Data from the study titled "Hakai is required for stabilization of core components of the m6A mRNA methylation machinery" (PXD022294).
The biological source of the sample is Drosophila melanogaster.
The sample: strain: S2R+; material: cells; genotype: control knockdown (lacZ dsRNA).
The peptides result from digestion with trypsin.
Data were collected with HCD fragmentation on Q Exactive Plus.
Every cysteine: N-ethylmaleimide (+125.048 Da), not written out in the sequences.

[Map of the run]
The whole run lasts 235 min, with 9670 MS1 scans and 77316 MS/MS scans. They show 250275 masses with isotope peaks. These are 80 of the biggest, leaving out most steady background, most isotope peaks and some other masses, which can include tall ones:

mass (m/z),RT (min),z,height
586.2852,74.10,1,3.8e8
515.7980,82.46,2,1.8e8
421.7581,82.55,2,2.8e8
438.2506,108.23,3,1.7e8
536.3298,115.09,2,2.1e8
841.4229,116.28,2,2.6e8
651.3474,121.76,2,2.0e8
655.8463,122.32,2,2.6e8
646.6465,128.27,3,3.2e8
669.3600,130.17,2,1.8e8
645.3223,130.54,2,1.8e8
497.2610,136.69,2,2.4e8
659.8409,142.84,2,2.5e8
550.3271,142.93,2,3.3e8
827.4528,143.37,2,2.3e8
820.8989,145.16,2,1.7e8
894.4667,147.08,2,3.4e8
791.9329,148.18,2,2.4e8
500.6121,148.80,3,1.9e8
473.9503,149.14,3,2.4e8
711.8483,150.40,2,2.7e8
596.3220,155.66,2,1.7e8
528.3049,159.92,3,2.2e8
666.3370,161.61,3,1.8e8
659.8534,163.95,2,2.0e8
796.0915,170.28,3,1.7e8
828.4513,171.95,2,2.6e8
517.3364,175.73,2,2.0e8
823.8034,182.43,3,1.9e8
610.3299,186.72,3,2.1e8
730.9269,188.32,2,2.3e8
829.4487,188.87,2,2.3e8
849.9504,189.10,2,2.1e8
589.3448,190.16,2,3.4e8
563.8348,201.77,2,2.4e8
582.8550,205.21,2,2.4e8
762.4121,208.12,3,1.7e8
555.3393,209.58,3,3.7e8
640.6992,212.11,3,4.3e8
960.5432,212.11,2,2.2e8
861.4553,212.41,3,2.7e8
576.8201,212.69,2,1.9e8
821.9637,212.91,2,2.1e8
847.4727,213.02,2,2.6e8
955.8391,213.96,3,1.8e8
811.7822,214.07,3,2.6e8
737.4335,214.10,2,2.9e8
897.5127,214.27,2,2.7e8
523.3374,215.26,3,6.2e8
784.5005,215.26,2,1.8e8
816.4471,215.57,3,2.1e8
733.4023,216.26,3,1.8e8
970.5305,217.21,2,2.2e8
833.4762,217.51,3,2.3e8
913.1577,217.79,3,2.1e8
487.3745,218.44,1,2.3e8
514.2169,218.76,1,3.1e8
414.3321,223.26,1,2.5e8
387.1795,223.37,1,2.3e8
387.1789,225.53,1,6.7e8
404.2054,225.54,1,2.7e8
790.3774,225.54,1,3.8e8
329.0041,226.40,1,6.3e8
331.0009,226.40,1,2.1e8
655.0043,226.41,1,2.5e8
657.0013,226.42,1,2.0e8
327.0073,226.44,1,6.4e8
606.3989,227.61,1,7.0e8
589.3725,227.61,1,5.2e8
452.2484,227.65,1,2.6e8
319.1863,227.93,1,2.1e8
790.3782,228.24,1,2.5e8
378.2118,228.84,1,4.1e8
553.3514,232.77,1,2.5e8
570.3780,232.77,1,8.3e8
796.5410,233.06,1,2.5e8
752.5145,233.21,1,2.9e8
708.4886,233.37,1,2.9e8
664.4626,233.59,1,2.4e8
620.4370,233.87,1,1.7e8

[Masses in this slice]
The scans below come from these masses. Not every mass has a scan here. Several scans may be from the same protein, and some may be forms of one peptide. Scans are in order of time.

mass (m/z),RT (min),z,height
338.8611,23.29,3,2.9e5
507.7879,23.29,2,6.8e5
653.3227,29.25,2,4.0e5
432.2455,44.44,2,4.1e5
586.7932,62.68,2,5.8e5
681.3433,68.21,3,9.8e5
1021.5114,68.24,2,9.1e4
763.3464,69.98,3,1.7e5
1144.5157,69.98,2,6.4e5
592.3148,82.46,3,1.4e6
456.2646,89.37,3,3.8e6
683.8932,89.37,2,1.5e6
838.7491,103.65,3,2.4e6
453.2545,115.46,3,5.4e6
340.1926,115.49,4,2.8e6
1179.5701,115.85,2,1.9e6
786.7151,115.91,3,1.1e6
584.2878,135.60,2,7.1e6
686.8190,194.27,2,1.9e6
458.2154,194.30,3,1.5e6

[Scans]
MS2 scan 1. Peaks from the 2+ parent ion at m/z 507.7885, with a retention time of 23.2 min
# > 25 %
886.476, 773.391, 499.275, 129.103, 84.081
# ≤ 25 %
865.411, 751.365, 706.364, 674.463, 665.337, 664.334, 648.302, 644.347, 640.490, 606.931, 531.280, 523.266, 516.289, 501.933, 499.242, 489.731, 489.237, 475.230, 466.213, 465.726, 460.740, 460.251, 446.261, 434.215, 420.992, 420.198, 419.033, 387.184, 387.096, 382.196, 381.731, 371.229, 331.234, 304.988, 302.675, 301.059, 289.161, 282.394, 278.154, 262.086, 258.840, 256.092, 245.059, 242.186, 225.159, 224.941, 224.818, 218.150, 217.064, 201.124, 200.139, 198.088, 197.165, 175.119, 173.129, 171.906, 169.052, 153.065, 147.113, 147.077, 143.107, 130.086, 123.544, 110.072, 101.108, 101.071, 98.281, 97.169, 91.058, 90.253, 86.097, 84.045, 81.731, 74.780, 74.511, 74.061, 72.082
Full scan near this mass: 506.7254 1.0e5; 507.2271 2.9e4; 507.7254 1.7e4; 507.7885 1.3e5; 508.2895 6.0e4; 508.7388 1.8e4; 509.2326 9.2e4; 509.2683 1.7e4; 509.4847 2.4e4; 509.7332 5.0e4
Explained peaks:
84.081  immonium K-17
773.391  y_6
499.275  precursor-17^2
886.476  y_7
175.119  y_1
644.347  y_5
86.097  immonium L/I
516.289  y_4
101.108  a_1
371.229  b_3
84.045  immonium E-18
101.071  immonium Q
225.159  b_2-17
289.161  y_2
242.186  b_2
Candidate: KLEQNINR
Certainty: 0.99
From: non-specific serine/threonine protein kinase (msn, Q9W002)

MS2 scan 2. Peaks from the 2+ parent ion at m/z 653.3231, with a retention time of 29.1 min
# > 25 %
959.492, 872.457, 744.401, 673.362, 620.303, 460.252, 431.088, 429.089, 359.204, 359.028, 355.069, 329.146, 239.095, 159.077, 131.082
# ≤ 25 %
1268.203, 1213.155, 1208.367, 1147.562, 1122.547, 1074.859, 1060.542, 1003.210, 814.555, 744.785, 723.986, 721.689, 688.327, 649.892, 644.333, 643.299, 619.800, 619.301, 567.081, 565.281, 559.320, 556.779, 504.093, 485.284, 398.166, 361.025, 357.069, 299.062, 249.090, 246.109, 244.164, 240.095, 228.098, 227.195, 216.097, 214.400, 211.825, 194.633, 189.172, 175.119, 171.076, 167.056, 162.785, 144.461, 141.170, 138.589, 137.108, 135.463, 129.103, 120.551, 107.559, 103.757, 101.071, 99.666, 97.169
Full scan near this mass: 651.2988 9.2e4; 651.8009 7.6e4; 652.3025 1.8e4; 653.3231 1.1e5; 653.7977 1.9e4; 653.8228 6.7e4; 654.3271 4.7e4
Explained peaks:
744.401  y_7
359.204  y_3
460.252  y_4
959.492  y_9
872.457  y_8
673.362  y_6
159.077  b_2
329.146  b_4-18
131.082  a_2
1147.562  y_11
175.119  y_1
559.320  y_5
246.109  b_3
228.098  b_3-18
216.097  int SQ
101.071  immonium Q
1060.542  y_10
565.281  y_11-18^2
Candidate: SASTSQANVTPSR
Certainty: 0.99
From: non-specific serine/threonine protein kinase (msn, Q9W002)

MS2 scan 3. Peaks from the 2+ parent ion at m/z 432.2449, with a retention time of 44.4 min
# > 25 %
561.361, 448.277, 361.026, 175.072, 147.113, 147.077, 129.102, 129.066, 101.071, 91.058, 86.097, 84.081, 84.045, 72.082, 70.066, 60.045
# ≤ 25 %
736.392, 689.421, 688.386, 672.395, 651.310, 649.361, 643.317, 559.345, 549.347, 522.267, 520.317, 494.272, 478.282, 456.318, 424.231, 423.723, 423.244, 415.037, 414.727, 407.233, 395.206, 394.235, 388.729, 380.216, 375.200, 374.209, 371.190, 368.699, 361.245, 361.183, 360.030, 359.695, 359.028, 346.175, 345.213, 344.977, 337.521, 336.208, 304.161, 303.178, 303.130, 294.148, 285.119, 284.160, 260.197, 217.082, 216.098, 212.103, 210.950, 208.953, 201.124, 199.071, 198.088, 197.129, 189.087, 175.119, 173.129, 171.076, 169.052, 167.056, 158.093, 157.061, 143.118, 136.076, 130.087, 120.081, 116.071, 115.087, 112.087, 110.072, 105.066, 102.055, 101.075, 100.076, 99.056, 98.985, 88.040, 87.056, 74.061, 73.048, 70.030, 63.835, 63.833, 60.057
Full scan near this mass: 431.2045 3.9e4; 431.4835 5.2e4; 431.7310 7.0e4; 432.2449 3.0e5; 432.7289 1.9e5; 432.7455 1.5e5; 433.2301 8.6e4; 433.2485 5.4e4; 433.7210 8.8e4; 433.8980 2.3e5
Explained peaks:
101.071  immonium Q
147.077  a_2
86.097  immonium L/I
60.045  a_1
129.102  y_1-18
175.072  b_2
561.361  y_5
147.113  y_1
84.081  immonium K-17
448.277  y_4
84.045  immonium Q-17
336.208  y_6-18^2
689.421  y_6
672.395  y_6-17
130.087  y_1-17
157.061  b_2-18
380.216  y_7-17^2
74.061  immonium T
423.244  precursor-18^2
260.197  y_2
285.119  b_3-18
388.729  y_7^2
361.245  y_3
303.130  b_3
345.213  y_6^2
Candidate: SSQLSTLK
Certainty: 0.99
From: non-specific serine/threonine protein kinase (msn, Q9W002)

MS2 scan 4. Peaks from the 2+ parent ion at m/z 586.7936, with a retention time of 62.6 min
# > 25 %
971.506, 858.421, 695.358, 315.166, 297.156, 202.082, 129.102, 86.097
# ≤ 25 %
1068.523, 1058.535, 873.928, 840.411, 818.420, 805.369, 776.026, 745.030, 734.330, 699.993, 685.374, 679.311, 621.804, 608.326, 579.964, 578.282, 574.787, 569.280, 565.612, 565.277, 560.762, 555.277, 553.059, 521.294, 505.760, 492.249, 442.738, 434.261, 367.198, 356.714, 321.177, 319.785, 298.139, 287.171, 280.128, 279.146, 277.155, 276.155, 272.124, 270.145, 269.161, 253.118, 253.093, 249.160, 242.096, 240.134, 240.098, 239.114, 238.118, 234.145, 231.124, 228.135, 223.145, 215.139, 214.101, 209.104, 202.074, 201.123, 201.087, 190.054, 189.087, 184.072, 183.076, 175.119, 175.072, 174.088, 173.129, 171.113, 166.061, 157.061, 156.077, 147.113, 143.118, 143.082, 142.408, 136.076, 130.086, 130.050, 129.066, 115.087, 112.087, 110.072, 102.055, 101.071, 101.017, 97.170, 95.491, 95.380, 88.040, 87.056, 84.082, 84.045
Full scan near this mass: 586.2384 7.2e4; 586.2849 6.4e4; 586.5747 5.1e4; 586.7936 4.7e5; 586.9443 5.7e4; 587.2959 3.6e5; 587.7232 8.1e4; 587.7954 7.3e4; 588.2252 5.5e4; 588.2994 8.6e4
Explained peaks:
858.421  y_8
86.097  immonium L/I
695.358  y_7
202.082  b_2
315.166  b_3
297.156  b_3-18
129.102  y_1-18
971.506  y_9
174.088  a_2
136.076  immonium Y
147.113  y_1
84.082  immonium K-17
321.177  y_3
173.129  int SI-28
608.326  y_6
157.061  int SS-18
87.056  a_1
184.072  b_2-18
201.123  int SI
298.139  b_3-17
130.086  y_1-17
840.411  y_8-18
287.171  a_3
249.160  int IY-28
521.294  y_5
578.282  precursor-17^2
234.145  y_2
434.261  y_4
1058.535  y_10
277.155  int IY
175.072  int SS
Candidate: NSIYSSSISSK
Certainty: 0.99
From: non-specific serine/threonine protein kinase (msn, Q9W002)

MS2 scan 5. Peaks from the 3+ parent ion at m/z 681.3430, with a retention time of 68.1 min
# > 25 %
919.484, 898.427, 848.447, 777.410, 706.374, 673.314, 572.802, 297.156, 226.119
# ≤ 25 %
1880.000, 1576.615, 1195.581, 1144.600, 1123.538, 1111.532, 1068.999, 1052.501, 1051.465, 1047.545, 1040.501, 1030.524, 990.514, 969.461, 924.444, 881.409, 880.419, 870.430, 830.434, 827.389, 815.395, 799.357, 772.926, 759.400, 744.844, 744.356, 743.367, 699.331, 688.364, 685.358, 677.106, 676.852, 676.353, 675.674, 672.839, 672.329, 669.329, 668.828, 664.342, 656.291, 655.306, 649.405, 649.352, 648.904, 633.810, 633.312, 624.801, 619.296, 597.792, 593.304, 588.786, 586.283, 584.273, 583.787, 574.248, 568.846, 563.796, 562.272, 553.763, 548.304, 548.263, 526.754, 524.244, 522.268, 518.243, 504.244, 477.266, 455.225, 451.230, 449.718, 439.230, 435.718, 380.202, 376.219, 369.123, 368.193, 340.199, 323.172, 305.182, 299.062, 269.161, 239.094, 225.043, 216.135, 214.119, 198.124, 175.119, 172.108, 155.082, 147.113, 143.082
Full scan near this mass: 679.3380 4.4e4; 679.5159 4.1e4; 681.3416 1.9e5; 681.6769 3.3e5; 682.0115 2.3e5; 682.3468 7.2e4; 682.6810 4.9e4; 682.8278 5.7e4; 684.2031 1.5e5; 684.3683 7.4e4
Explained peaks:
706.374  y_8
898.427  b_9
777.410  y_9
848.447  y_10
572.802  y_14^2
226.119  int PGA
673.314  b_6
919.484  y_11
297.156  int APGA
562.272  b_12^2
155.082  int PG
685.358  y_17^2
368.193  int PGAAA
451.230  int PGAPGA
649.352  y_7
597.792  b_13^2
1047.545  y_13
548.304  y_6
305.182  y_3
477.266  y_5
526.754  b_11^2
563.796  y_14-18^2
759.400  y_9-18
143.082  int AA
1123.538  b_12
827.389  b_8
688.364  y_8-18
655.306  b_6-18
656.291  b_6-17
870.430  a_9
1144.600  y_14
376.219  y_4
1052.501  b_11
588.786  b_13-18^2
147.113  y_1
439.230  int PGAAAA
198.124  b_2-18
830.434  y_10-18
880.419  b_9-18
990.514  y_12
676.852  y_17-18^2+i
669.329  b_15^2+i
216.135  b_2
675.674  precursor-17^3
676.353  y_17-18^2
380.202  y_9-18^2
668.828  b_15^2
633.312  b_14^2
323.172  int PGAP
553.763  b_12-17^2
574.248  b_5
449.718  b_9^2
624.801  b_14-17^2
881.409  b_9-17
1030.524  y_13-17
214.119  int AAA
518.243  b_11-17^2
Candidate: SKENDVPGAPGAAAAGTATASAK
Certainty: 0.99
From: non-specific serine/threonine protein kinase (msn, Q9W002)

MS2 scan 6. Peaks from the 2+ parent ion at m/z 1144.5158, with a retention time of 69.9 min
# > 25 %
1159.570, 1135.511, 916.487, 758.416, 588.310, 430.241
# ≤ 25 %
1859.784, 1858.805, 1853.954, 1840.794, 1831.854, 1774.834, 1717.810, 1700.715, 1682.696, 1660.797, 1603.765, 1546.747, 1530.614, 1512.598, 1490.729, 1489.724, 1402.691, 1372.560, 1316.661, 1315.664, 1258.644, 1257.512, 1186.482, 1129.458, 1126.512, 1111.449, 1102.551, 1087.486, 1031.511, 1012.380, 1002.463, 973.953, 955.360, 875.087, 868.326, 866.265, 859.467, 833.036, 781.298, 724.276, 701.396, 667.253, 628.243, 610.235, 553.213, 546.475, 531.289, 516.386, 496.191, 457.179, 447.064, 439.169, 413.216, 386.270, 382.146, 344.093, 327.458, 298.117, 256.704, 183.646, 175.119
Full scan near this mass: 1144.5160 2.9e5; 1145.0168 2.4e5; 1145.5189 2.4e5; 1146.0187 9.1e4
Explained peaks:
430.241  y_4
1159.570  y_13
588.310  y_6
1135.511  precursor-18^2
916.487  y_10
758.416  y_8
1031.511  y_11
1840.794  b_27-18
1129.458  b_18
1111.449  b_18-18
1316.661  y_15+i
1402.691  y_16
1315.664  y_15
496.191  b_9-18
1102.551  y_12
1858.805  b_27
531.289  y_5
1774.834  y_22
1717.810  y_21
1660.797  y_20
667.253  b_12-18
1831.854  y_23
553.213  b_10-18
610.235  b_11-18
1372.560  b_21
382.146  b_7-18
439.169  b_8-18
1012.380  b_17-18
1530.614  b_23
781.298  b_14-18
1700.715  b_25
724.276  b_13-18
868.326  b_15-18
701.396  y_7
1258.644  y_14
1603.765  y_19
859.467  y_9
1490.729  y_17+i
1087.486  y_29^2
175.119  y_1
1682.696  b_25-18
1257.512  b_20
1512.598  b_23-18
1489.724  y_17
1186.482  b_19
1546.747  y_18
955.360  b_16-18
457.179  b_8
628.243  b_11
413.216  y_4-17
Candidate: GGGGGGGGGGGGGGSSGVGADGTGLGTPGTR
Certainty: 0.99
From: non-specific serine/threonine protein kinase (msn, Q9W002)

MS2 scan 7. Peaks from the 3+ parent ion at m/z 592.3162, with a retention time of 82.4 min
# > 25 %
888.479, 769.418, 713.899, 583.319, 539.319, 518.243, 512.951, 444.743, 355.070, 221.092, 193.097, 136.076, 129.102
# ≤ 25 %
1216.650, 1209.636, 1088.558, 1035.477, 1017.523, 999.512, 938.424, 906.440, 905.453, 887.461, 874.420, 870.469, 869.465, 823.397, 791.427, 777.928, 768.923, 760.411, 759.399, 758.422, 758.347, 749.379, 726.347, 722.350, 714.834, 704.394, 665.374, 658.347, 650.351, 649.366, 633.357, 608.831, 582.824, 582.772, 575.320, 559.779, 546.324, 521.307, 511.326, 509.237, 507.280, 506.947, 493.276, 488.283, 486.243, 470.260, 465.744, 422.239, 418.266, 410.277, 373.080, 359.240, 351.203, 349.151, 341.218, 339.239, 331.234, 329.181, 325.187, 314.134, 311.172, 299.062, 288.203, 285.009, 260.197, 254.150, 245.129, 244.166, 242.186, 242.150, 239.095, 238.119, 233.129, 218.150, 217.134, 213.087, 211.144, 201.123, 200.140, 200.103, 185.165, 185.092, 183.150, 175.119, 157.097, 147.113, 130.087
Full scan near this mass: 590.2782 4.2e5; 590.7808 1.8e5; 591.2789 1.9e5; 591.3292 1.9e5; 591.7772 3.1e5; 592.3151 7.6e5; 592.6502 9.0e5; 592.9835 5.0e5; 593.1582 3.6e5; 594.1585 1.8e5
Explained peaks:
193.097  a_2
713.899  y_14^2
888.479  y_9
129.102  y_1-18
444.743  y_9^2
136.076  immonium Y
221.092  b_2
769.418  y_15-17^2
539.319  int PLKAE
633.357  y_6
608.831  y_12^2
704.394  y_7
1088.558  y_11
768.923  y_15-18^2
791.427  y_8
147.113  y_1
349.151  b_3
887.461  b_8
339.239  int PLK
218.150  y_2
183.150  int PL-28
1017.523  y_10
410.277  int PLKA
870.469  y_9-18
211.144  int PL
242.186  int LK
185.092  int PS
130.087  y_1-17
418.266  y_4
329.181  int KAE
546.324  y_5
999.512  y_10-18
157.097  int PS-28
758.422  b_7
665.374  y_13^2
200.140  y_2-18
201.123  y_2-17
777.928  y_15^2
331.234  y_3
314.134  int EPS
311.172  int KAE-18
1216.650  y_12
Candidate: GYQPLKAEPSASQSIAK
Certainty: 0.99
From: non-specific serine/threonine protein kinase (msn, Q9W002)
Probably co-isolated: FPDTSM[Oxidation]EAIR/2 at m/z 591.78, with y_1 175.119, b_2 245.129, y_2 288.203, y_3 359.240, y_4 488.283, y_6 722.350, y_7 823.397, y_8 938.424, y_9 1035.477

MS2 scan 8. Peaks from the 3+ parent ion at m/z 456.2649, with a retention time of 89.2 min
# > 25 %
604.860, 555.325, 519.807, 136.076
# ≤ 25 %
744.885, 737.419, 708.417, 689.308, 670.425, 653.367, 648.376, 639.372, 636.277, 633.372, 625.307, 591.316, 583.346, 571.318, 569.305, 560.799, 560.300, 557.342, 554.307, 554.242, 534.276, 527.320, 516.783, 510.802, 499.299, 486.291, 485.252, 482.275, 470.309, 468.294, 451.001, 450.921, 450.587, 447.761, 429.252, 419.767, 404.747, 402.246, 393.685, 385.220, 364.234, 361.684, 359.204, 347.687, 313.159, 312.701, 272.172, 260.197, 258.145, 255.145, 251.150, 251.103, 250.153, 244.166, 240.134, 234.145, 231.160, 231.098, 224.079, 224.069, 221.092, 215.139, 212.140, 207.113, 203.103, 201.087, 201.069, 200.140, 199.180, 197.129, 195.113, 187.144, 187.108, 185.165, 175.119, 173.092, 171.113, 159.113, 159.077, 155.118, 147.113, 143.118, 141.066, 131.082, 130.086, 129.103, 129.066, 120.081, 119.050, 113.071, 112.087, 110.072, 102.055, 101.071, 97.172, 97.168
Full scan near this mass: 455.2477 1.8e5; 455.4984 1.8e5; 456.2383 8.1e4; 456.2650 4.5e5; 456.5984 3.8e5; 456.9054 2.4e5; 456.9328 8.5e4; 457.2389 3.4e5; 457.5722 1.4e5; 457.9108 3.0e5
Explained peaks:
555.325  y_10^2
604.860  y_11^2
519.807  y_9^2
648.376  y_12^2
131.082  a_2
159.077  b_2
175.119  y_1
240.134  b_3-18
159.113  int SV-28
143.118  int VA-28
468.294  y_4
102.055  immonium E
450.921  precursor-17^3+i
258.145  b_3
450.587  precursor-17^3
419.767  y_7^2
187.108  int SV
272.172  y_2
510.802  y_9-18^2
255.145  y_2-17
639.372  y_12-18^2
201.087  int AE
112.087  immonium R-17
171.113  int VA
708.417  y_6-17
187.144  int IT-28
141.066  b_2-18
173.092  int AE-28
197.129  int PV
215.139  int IT
312.701  y_5^2
Candidate: ASVAEAITRPVPR
Certainty: 0.99
From: non-specific serine/threonine protein kinase (msn, Q9W002)
Probably co-isolated: YAHLM[Oxidation]GPPPELK/3 at m/z 456.90, with y_1 147.113, y_2 260.197, b_4 485.252, y_4 486.291, y_5 583.346, b_6 689.308, y_7 737.419

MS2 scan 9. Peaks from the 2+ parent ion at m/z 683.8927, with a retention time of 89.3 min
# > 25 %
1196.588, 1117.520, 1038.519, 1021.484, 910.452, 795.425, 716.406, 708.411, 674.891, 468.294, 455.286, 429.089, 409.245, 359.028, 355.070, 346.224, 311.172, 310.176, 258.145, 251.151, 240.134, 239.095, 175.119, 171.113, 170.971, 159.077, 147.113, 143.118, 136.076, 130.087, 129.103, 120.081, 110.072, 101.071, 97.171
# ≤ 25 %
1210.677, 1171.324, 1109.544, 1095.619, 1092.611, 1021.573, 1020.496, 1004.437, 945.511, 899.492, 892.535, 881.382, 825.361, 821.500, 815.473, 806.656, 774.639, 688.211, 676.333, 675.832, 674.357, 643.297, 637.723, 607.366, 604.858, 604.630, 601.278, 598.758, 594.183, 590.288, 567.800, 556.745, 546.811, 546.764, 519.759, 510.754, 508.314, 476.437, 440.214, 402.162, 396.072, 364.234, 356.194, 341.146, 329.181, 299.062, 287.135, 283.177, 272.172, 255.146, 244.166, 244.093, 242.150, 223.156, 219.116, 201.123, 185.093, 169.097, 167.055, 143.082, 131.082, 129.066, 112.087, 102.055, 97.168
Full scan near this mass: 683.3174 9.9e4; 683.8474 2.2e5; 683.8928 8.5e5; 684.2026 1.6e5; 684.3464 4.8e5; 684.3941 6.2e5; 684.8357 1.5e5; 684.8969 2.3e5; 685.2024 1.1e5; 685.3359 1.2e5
Same neutral mass as scan 8, in a different charge state and at about the same time. Shared peaks include that scan's b_2, b_3, y_1, y_2, y_4 and y_11^2.
Explained peaks:
455.286  y_8^2
674.891  precursor-18^2
240.134  b_3-18
175.119  y_1
258.145  b_3
468.294  y_4
159.077  b_2
311.172  b_4-18
708.411  y_6-17
272.172  y_2
329.181  b_4
131.082  a_2
892.535  y_8-17
255.146  y_2-17
112.087  immonium R-17
1095.619  b_11
821.500  y_7-17
1021.573  y_9-17
1092.611  y_10-17
604.858  y_11^2
607.366  y_5-17
899.492  b_9
440.214  b_5-18
546.811  y_10-17^2
102.055  immonium E
Candidate: ASVAEAITRPVPR
Certainty: 0.99
From: non-specific serine/threonine protein kinase (msn, Q9W002)
Probably co-isolated: GISAQDSAEVVYK/2 at m/z 683.85, with y_1 147.113, b_2 171.113, y_2 310.176, y_3 409.245, y_4 508.314, y_7 795.425, y_8 910.452, y_10 1109.544, y_11 1196.588

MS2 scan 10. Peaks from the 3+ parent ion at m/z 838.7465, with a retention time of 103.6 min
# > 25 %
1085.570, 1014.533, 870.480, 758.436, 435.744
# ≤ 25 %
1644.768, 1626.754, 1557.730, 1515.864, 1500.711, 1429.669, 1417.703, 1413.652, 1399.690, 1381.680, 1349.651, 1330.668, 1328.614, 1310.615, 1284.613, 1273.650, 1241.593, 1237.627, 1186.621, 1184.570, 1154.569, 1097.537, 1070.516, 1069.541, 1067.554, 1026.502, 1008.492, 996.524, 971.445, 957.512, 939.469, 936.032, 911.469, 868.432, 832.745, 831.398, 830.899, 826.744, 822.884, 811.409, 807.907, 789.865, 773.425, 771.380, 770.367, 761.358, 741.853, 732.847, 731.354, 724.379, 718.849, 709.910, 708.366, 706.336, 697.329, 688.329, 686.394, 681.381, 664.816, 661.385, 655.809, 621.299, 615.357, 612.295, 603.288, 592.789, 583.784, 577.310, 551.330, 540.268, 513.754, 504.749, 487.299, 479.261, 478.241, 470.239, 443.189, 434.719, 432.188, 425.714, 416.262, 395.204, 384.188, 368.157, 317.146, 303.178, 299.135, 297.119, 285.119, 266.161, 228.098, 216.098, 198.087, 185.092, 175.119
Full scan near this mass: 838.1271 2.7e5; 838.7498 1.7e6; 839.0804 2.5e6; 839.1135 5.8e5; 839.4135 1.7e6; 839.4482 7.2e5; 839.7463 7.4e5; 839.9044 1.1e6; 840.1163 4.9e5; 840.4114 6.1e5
Explained peaks:
870.480  y_8
1014.533  y_10
435.744  y_8^2
1085.570  y_11
1097.537  b_11
577.310  b_5
957.512  y_9
939.469  b_9
724.379  b_6
540.268  b_11-18^2
1241.593  b_13
504.749  b_10-18^2
1026.502  b_10
513.754  b_10^2
1186.621  y_12
1644.768  b_18
1184.570  b_12
811.409  b_7
612.295  b_13-18^2
686.394  y_6
868.432  b_8
487.299  y_4
773.425  y_7
615.357  y_5
175.119  y_1
1330.668  y_14
303.178  y_2
996.524  y_10-18
479.261  y_9^2
706.336  b_15-18^2
592.789  b_12^2
1008.492  b_10-18
741.853  b_16-18^2
425.714  b_8-18^2
1273.650  y_13
1417.703  y_15
583.784  b_12-18^2
1429.669  b_15
416.262  y_3
1557.730  b_17
470.239  b_9^2
1328.614  b_14
1500.711  b_16
1310.615  b_14-18
621.299  b_13^2
1067.554  y_11-18
434.719  b_8^2
664.816  b_14^2
911.469  a_9
1399.690  y_15-18
478.241  b_4
770.367  b_17-18^2
185.092  int SP
317.146  int ASAS
1069.541  a_11
655.809  b_14-18^2
832.745  precursor-18^3
216.098  int SGA
822.884  b_18^2
198.087  int SGA-18
384.188  int PSAQ
1626.754  b_18-18
Candidate: RYSAVFSGASASGSTAGSPSAQALQR
Certainty: 0.99
From: non-specific serine/threonine protein kinase (msn, Q9W002)

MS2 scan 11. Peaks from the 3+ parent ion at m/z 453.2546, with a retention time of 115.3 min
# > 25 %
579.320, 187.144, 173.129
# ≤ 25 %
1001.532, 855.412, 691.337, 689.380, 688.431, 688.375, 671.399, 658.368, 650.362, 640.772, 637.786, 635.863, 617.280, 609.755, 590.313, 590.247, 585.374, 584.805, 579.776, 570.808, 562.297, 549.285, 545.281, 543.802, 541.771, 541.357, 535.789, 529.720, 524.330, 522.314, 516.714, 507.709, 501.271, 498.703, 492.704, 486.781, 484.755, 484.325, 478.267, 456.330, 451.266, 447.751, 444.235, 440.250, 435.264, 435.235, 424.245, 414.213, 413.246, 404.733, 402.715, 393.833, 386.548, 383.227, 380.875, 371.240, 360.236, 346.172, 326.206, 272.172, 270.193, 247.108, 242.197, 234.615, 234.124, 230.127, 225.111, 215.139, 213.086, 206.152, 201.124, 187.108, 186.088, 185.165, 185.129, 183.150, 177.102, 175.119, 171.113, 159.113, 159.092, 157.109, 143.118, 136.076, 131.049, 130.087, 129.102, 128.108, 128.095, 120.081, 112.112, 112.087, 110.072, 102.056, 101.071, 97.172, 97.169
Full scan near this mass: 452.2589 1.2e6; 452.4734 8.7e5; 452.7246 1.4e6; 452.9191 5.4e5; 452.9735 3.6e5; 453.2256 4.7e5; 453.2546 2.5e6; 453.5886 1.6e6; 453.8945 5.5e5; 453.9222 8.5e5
Explained peaks:
579.320  y_9^2
173.129  a_2
120.081  immonium F
201.124  b_2
570.808  y_9-17^2
486.781  y_7^2
175.119  y_1
110.072  immonium H
413.246  y_6^2
386.548  y_9^3
635.863  y_10^2
404.733  y_6-17^2
112.087  immonium R-17
272.172  y_2
186.088  int AN
157.109  y_1-18
688.431  y_5
671.399  y_5-17
478.267  y_7-17^2
541.357  y_4
270.193  int LR
424.245  y_10^3
524.330  y_4-17
242.197  int LR-28
185.129  int LA
Candidate: SLANFHFLRPR
Certainty: 0.99
From: non-specific serine/threonine protein kinase (msn, Q9W002)

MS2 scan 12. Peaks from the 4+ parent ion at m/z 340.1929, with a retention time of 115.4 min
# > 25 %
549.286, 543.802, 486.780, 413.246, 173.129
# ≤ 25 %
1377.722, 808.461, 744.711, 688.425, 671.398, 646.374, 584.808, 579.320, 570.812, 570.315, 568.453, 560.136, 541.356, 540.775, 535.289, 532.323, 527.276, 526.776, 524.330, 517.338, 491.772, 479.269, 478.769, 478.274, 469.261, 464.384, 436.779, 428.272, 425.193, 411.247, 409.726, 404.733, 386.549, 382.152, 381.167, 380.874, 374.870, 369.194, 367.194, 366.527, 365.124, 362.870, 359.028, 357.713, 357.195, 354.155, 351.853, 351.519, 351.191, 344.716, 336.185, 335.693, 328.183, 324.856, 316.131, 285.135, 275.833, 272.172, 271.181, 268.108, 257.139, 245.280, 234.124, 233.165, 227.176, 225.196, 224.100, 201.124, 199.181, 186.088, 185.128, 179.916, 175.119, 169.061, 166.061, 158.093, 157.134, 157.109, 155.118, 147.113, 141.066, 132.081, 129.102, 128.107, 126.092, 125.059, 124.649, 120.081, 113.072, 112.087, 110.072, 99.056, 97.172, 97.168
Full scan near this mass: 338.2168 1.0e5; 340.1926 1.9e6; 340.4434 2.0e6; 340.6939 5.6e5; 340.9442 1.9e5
Same neutral mass as scan 11, in a different charge state and at about the same time. Shared peaks include scan 11's y_1, y_2, y_4, y_5, y_6^2, y_7^2, y_9^2 and y_9^3.
Explained peaks:
173.129  a_2
486.780  y_7^2
543.802  b_9^2
413.246  y_6^2
579.320  y_9^2
120.081  immonium F
344.716  y_5^2
110.072  immonium H
386.549  y_9^3
186.088  int AN
201.124  b_2
362.870  b_9^3
285.135  int FH
404.733  y_6-17^2
157.134  int LA-28
272.172  y_2
671.398  y_5-17
324.856  y_7^3
175.119  y_1
257.139  int FH-28
688.425  y_5
275.833  y_6^3
185.128  int LA
541.356  y_4
157.109  y_1-18
411.247  y_3-17
570.812  y_9-17^2
524.330  y_4-17
112.087  immonium R-17
428.272  y_3
158.093  y_1-17
271.181  y_4^2
808.461  y_6-17
335.693  precursor-18^4
Candidate: SLANFHFLRPR
Certainty: 0.99
From: non-specific serine/threonine protein kinase (msn, Q9W002)

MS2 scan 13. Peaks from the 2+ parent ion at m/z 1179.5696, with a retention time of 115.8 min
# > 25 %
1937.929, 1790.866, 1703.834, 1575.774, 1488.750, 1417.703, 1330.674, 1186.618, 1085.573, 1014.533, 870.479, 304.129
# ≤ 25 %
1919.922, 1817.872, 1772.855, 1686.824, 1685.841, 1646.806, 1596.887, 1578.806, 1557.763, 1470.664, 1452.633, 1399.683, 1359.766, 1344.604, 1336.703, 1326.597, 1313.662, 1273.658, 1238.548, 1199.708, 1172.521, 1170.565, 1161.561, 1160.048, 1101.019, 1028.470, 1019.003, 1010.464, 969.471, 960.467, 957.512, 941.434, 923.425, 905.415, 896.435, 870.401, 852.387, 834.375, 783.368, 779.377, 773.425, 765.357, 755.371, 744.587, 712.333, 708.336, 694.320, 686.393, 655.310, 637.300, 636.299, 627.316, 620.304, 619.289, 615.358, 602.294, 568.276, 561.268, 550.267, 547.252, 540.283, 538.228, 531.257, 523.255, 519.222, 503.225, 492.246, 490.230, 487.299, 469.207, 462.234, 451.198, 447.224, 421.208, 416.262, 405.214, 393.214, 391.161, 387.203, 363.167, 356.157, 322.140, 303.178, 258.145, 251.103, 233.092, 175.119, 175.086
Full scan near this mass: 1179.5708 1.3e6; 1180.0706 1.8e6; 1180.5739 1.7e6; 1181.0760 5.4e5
Compared with scan 10, this peptide measures about 156.09 Da lighter. Recurring here: scan 10's y_8, y_9, y_10, y_11, y_12, y_13, y_14 and y_15. Moved by the same mass: that scan's b_4 to 322.140 (b_3 here), b_5 to 421.208 (b_4 here), b_6 to 568.276 (b_5 here), b_7 to 655.310 (b_6 here), b_8 to 712.333 (b_7 here).
Explained peaks:
870.479  y_8
1417.703  y_15
1014.533  y_10
1575.774  y_17
1330.674  y_14
1790.866  y_20
1703.834  y_19
1488.750  y_16
1085.573  y_11
1186.618  y_12
1937.929  y_21
304.129  b_3-18
322.140  b_3
175.119  y_1
487.299  y_4
1273.658  y_13
957.512  y_9
416.262  y_3
1646.806  y_18
303.178  y_2
393.214  a_4
421.208  b_4
783.368  b_8
615.358  y_5
852.387  b_9-18
686.393  y_6
233.092  b_2-18
765.357  b_8-18
941.434  b_10
540.283  a_5
870.401  b_9
637.300  b_6-18
923.425  b_10-18
405.214  int SAVF
1170.565  precursor-18^2
258.145  int SAV
1470.664  b_17-18
969.471  y_21^2
568.276  b_5
1028.470  b_11
1919.922  y_21-18
1010.464  b_11-18
1557.763  y_17-18
1772.855  y_20-18
1326.597  b_15-18
712.333  b_7
960.467  y_21-18^2
655.310  b_6
550.267  b_5-18
755.371  a_8
773.425  y_7
251.103  b_2
627.316  a_6
363.167  int FSGA
694.320  b_7-18
1344.604  b_15
1399.683  y_15-18
1172.521  b_13
1019.003  y_22^2
Candidate: YSAVFSGASASGSTAGSPSAQALQR
Certainty: 0.99
From: non-specific serine/threonine protein kinase (msn, Q9W002)

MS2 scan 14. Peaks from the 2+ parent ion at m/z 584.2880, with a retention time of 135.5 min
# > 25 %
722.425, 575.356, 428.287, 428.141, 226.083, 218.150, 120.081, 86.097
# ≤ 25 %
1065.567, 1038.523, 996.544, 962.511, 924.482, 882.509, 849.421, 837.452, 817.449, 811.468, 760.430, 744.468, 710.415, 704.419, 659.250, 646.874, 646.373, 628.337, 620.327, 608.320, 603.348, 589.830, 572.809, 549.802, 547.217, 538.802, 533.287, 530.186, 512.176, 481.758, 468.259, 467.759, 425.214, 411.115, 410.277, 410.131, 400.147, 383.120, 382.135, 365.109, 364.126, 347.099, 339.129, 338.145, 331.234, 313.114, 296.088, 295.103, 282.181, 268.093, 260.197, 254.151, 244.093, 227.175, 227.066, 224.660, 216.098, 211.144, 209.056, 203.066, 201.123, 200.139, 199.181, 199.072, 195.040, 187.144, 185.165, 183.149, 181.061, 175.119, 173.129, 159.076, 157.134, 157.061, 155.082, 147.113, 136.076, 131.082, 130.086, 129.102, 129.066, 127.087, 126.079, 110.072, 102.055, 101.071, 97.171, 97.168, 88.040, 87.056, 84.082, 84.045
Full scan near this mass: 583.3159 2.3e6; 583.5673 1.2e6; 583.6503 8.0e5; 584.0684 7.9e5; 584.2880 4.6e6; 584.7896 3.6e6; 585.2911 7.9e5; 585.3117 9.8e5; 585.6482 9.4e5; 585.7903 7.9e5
Explained peaks:
86.097  immonium L/I
428.287  y_4
575.356  y_5
226.083  b_2-18
722.425  y_6
120.081  immonium F
218.150  y_2
428.141  b_4-18
129.102  y_1-18
147.113  y_1
84.045  immonium E-18
102.055  a_1
924.482  y_8
837.452  y_7
84.082  immonium K-17
130.086  y_1-17
313.114  b_3-18
88.040  immonium D
211.144  int PL
244.093  b_2
87.056  immonium N
216.098  a_2
282.181  int PLA
203.066  int SD
200.139  y_2-18
331.234  y_3
183.149  int PL-28
201.123  y_2-17
410.277  y_4-18
1038.523  y_9
227.066  b_2-17
Candidate: ENSDFFPLAK
Certainty: 0.99
From: non-specific serine/threonine protein kinase (msn, Q9W002)

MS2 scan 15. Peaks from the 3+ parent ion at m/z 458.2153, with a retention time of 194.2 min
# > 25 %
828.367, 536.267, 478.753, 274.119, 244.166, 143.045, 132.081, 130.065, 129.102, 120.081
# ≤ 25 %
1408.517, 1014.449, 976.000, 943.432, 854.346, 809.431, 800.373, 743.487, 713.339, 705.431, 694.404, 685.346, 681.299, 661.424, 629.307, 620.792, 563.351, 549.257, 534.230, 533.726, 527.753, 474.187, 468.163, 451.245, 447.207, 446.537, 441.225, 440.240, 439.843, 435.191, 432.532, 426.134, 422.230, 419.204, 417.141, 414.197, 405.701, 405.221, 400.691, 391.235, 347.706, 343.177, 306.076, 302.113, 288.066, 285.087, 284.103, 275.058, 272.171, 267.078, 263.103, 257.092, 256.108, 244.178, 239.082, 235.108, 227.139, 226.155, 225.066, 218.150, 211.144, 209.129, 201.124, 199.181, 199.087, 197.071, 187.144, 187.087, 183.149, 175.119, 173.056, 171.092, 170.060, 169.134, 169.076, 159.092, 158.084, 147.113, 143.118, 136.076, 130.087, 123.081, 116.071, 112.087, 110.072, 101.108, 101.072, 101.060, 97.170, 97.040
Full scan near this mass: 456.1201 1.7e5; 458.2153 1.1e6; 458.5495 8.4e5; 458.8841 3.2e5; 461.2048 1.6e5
Explained peaks:
536.267  y_8^2
274.119  a_2
244.166  y_2
478.753  y_7^2
120.081  immonium F
129.102  y_1-18
226.155  y_2-18
159.092  immonium W
147.113  y_1
302.113  b_2
235.108  int DF-28
284.103  b_2-18
347.706  y_5^2
534.230  int DFDR
629.307  y_9^2
130.087  y_1-17
809.431  y_6
527.753  y_8-17^2
101.108  immonium K
391.235  y_3
227.139  y_2-17
112.087  immonium R-17
417.141  b_3
451.245  int RFF
620.792  y_9-17^2
405.221  y_6^2
419.204  int FDR
263.103  int DF
694.404  y_5
Candidate: DWDFDRFFPK
Certainty: 0.99
From: non-specific serine/threonine protein kinase (msn, Q9W002)

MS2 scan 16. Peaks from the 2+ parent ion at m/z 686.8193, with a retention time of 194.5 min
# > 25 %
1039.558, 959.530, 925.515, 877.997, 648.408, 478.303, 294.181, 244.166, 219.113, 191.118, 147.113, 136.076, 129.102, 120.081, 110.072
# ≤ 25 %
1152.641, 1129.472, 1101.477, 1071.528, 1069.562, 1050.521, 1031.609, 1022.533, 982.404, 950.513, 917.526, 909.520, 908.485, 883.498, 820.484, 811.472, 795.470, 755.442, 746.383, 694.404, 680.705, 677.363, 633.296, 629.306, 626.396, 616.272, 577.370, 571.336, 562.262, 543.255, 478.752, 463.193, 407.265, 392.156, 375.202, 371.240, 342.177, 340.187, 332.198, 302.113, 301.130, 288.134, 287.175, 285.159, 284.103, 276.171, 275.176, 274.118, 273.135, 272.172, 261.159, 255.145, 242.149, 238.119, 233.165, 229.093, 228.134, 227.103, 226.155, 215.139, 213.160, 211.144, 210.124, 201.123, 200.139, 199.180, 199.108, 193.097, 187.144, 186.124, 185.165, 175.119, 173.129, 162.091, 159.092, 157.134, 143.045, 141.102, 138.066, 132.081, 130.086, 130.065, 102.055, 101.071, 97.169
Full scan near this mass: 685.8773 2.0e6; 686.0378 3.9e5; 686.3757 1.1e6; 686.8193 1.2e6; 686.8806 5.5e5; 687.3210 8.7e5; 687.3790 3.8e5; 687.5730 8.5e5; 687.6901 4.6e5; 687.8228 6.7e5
The same neutral mass as scan 15, in a different charge state and at about the same time. The peaks in common include that scan's b_2, y_1, y_2, y_5, y_7^2 and y_9^2.
Explained peaks:
120.081  immonium F
244.166  y_2
129.102  y_1-18
147.113  y_1
1129.472  b_8
130.086  y_1-17
629.306  y_9^2
274.118  a_2
1071.528  y_8
1101.477  a_8
226.155  y_2-18
478.752  y_7^2
159.092  immonium W
302.113  b_2
694.404  y_5
284.103  b_2-18
982.404  b_7
Candidate: DWDFDRFFPK
Certainty: 0.99
From: non-specific serine/threonine protein kinase (msn, Q9W002)

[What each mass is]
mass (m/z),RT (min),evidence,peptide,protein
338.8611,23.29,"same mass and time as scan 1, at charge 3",KLEQNINR,msn
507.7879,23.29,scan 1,KLEQNINR,msn
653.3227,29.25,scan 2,SASTSQANVTPSR,msn
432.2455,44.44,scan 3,SSQLSTLK,msn
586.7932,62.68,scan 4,NSIYSSSISSK,msn
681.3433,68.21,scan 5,SKENDVPGAPGAAAAGTATASAK,msn
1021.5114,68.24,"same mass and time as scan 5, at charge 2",SKENDVPGAPGAAAAGTATASAK,msn
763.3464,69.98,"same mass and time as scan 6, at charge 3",GGGGGGGGGGGGGGSSGVGADGTGLGTPGTR,msn
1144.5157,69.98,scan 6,GGGGGGGGGGGGGGSSGVGADGTGLGTPGTR,msn
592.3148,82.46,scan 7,GYQPLKAEPSASQSIAK,msn
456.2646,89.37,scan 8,ASVAEAITRPVPR,msn
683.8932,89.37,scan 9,ASVAEAITRPVPR,msn
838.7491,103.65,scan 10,RYSAVFSGASASGSTAGSPSAQALQR,msn
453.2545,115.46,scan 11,SLANFHFLRPR,msn
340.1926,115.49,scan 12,SLANFHFLRPR,msn
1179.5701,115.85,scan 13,YSAVFSGASASGSTAGSPSAQALQR,msn
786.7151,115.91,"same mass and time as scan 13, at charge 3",YSAVFSGASASGSTAGSPSAQALQR,msn
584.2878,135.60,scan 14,ENSDFFPLAK,msn
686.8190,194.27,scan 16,DWDFDRFFPK,msn
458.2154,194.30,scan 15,DWDFDRFFPK,msn

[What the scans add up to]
- Scans 1, 2, 3, 4, 5, 6, 7, 8, 9, 10, 11, 12, 13, 14, 15 and 16: 13 peptides of non-specific serine/threonine protein kinase (msn, Q9W002). These scans cover residues 657-664, 668-680, 690-699, 721-728, 736-765, 814-849, 857-890, 911-921 and 963-993 of its 1504 residues.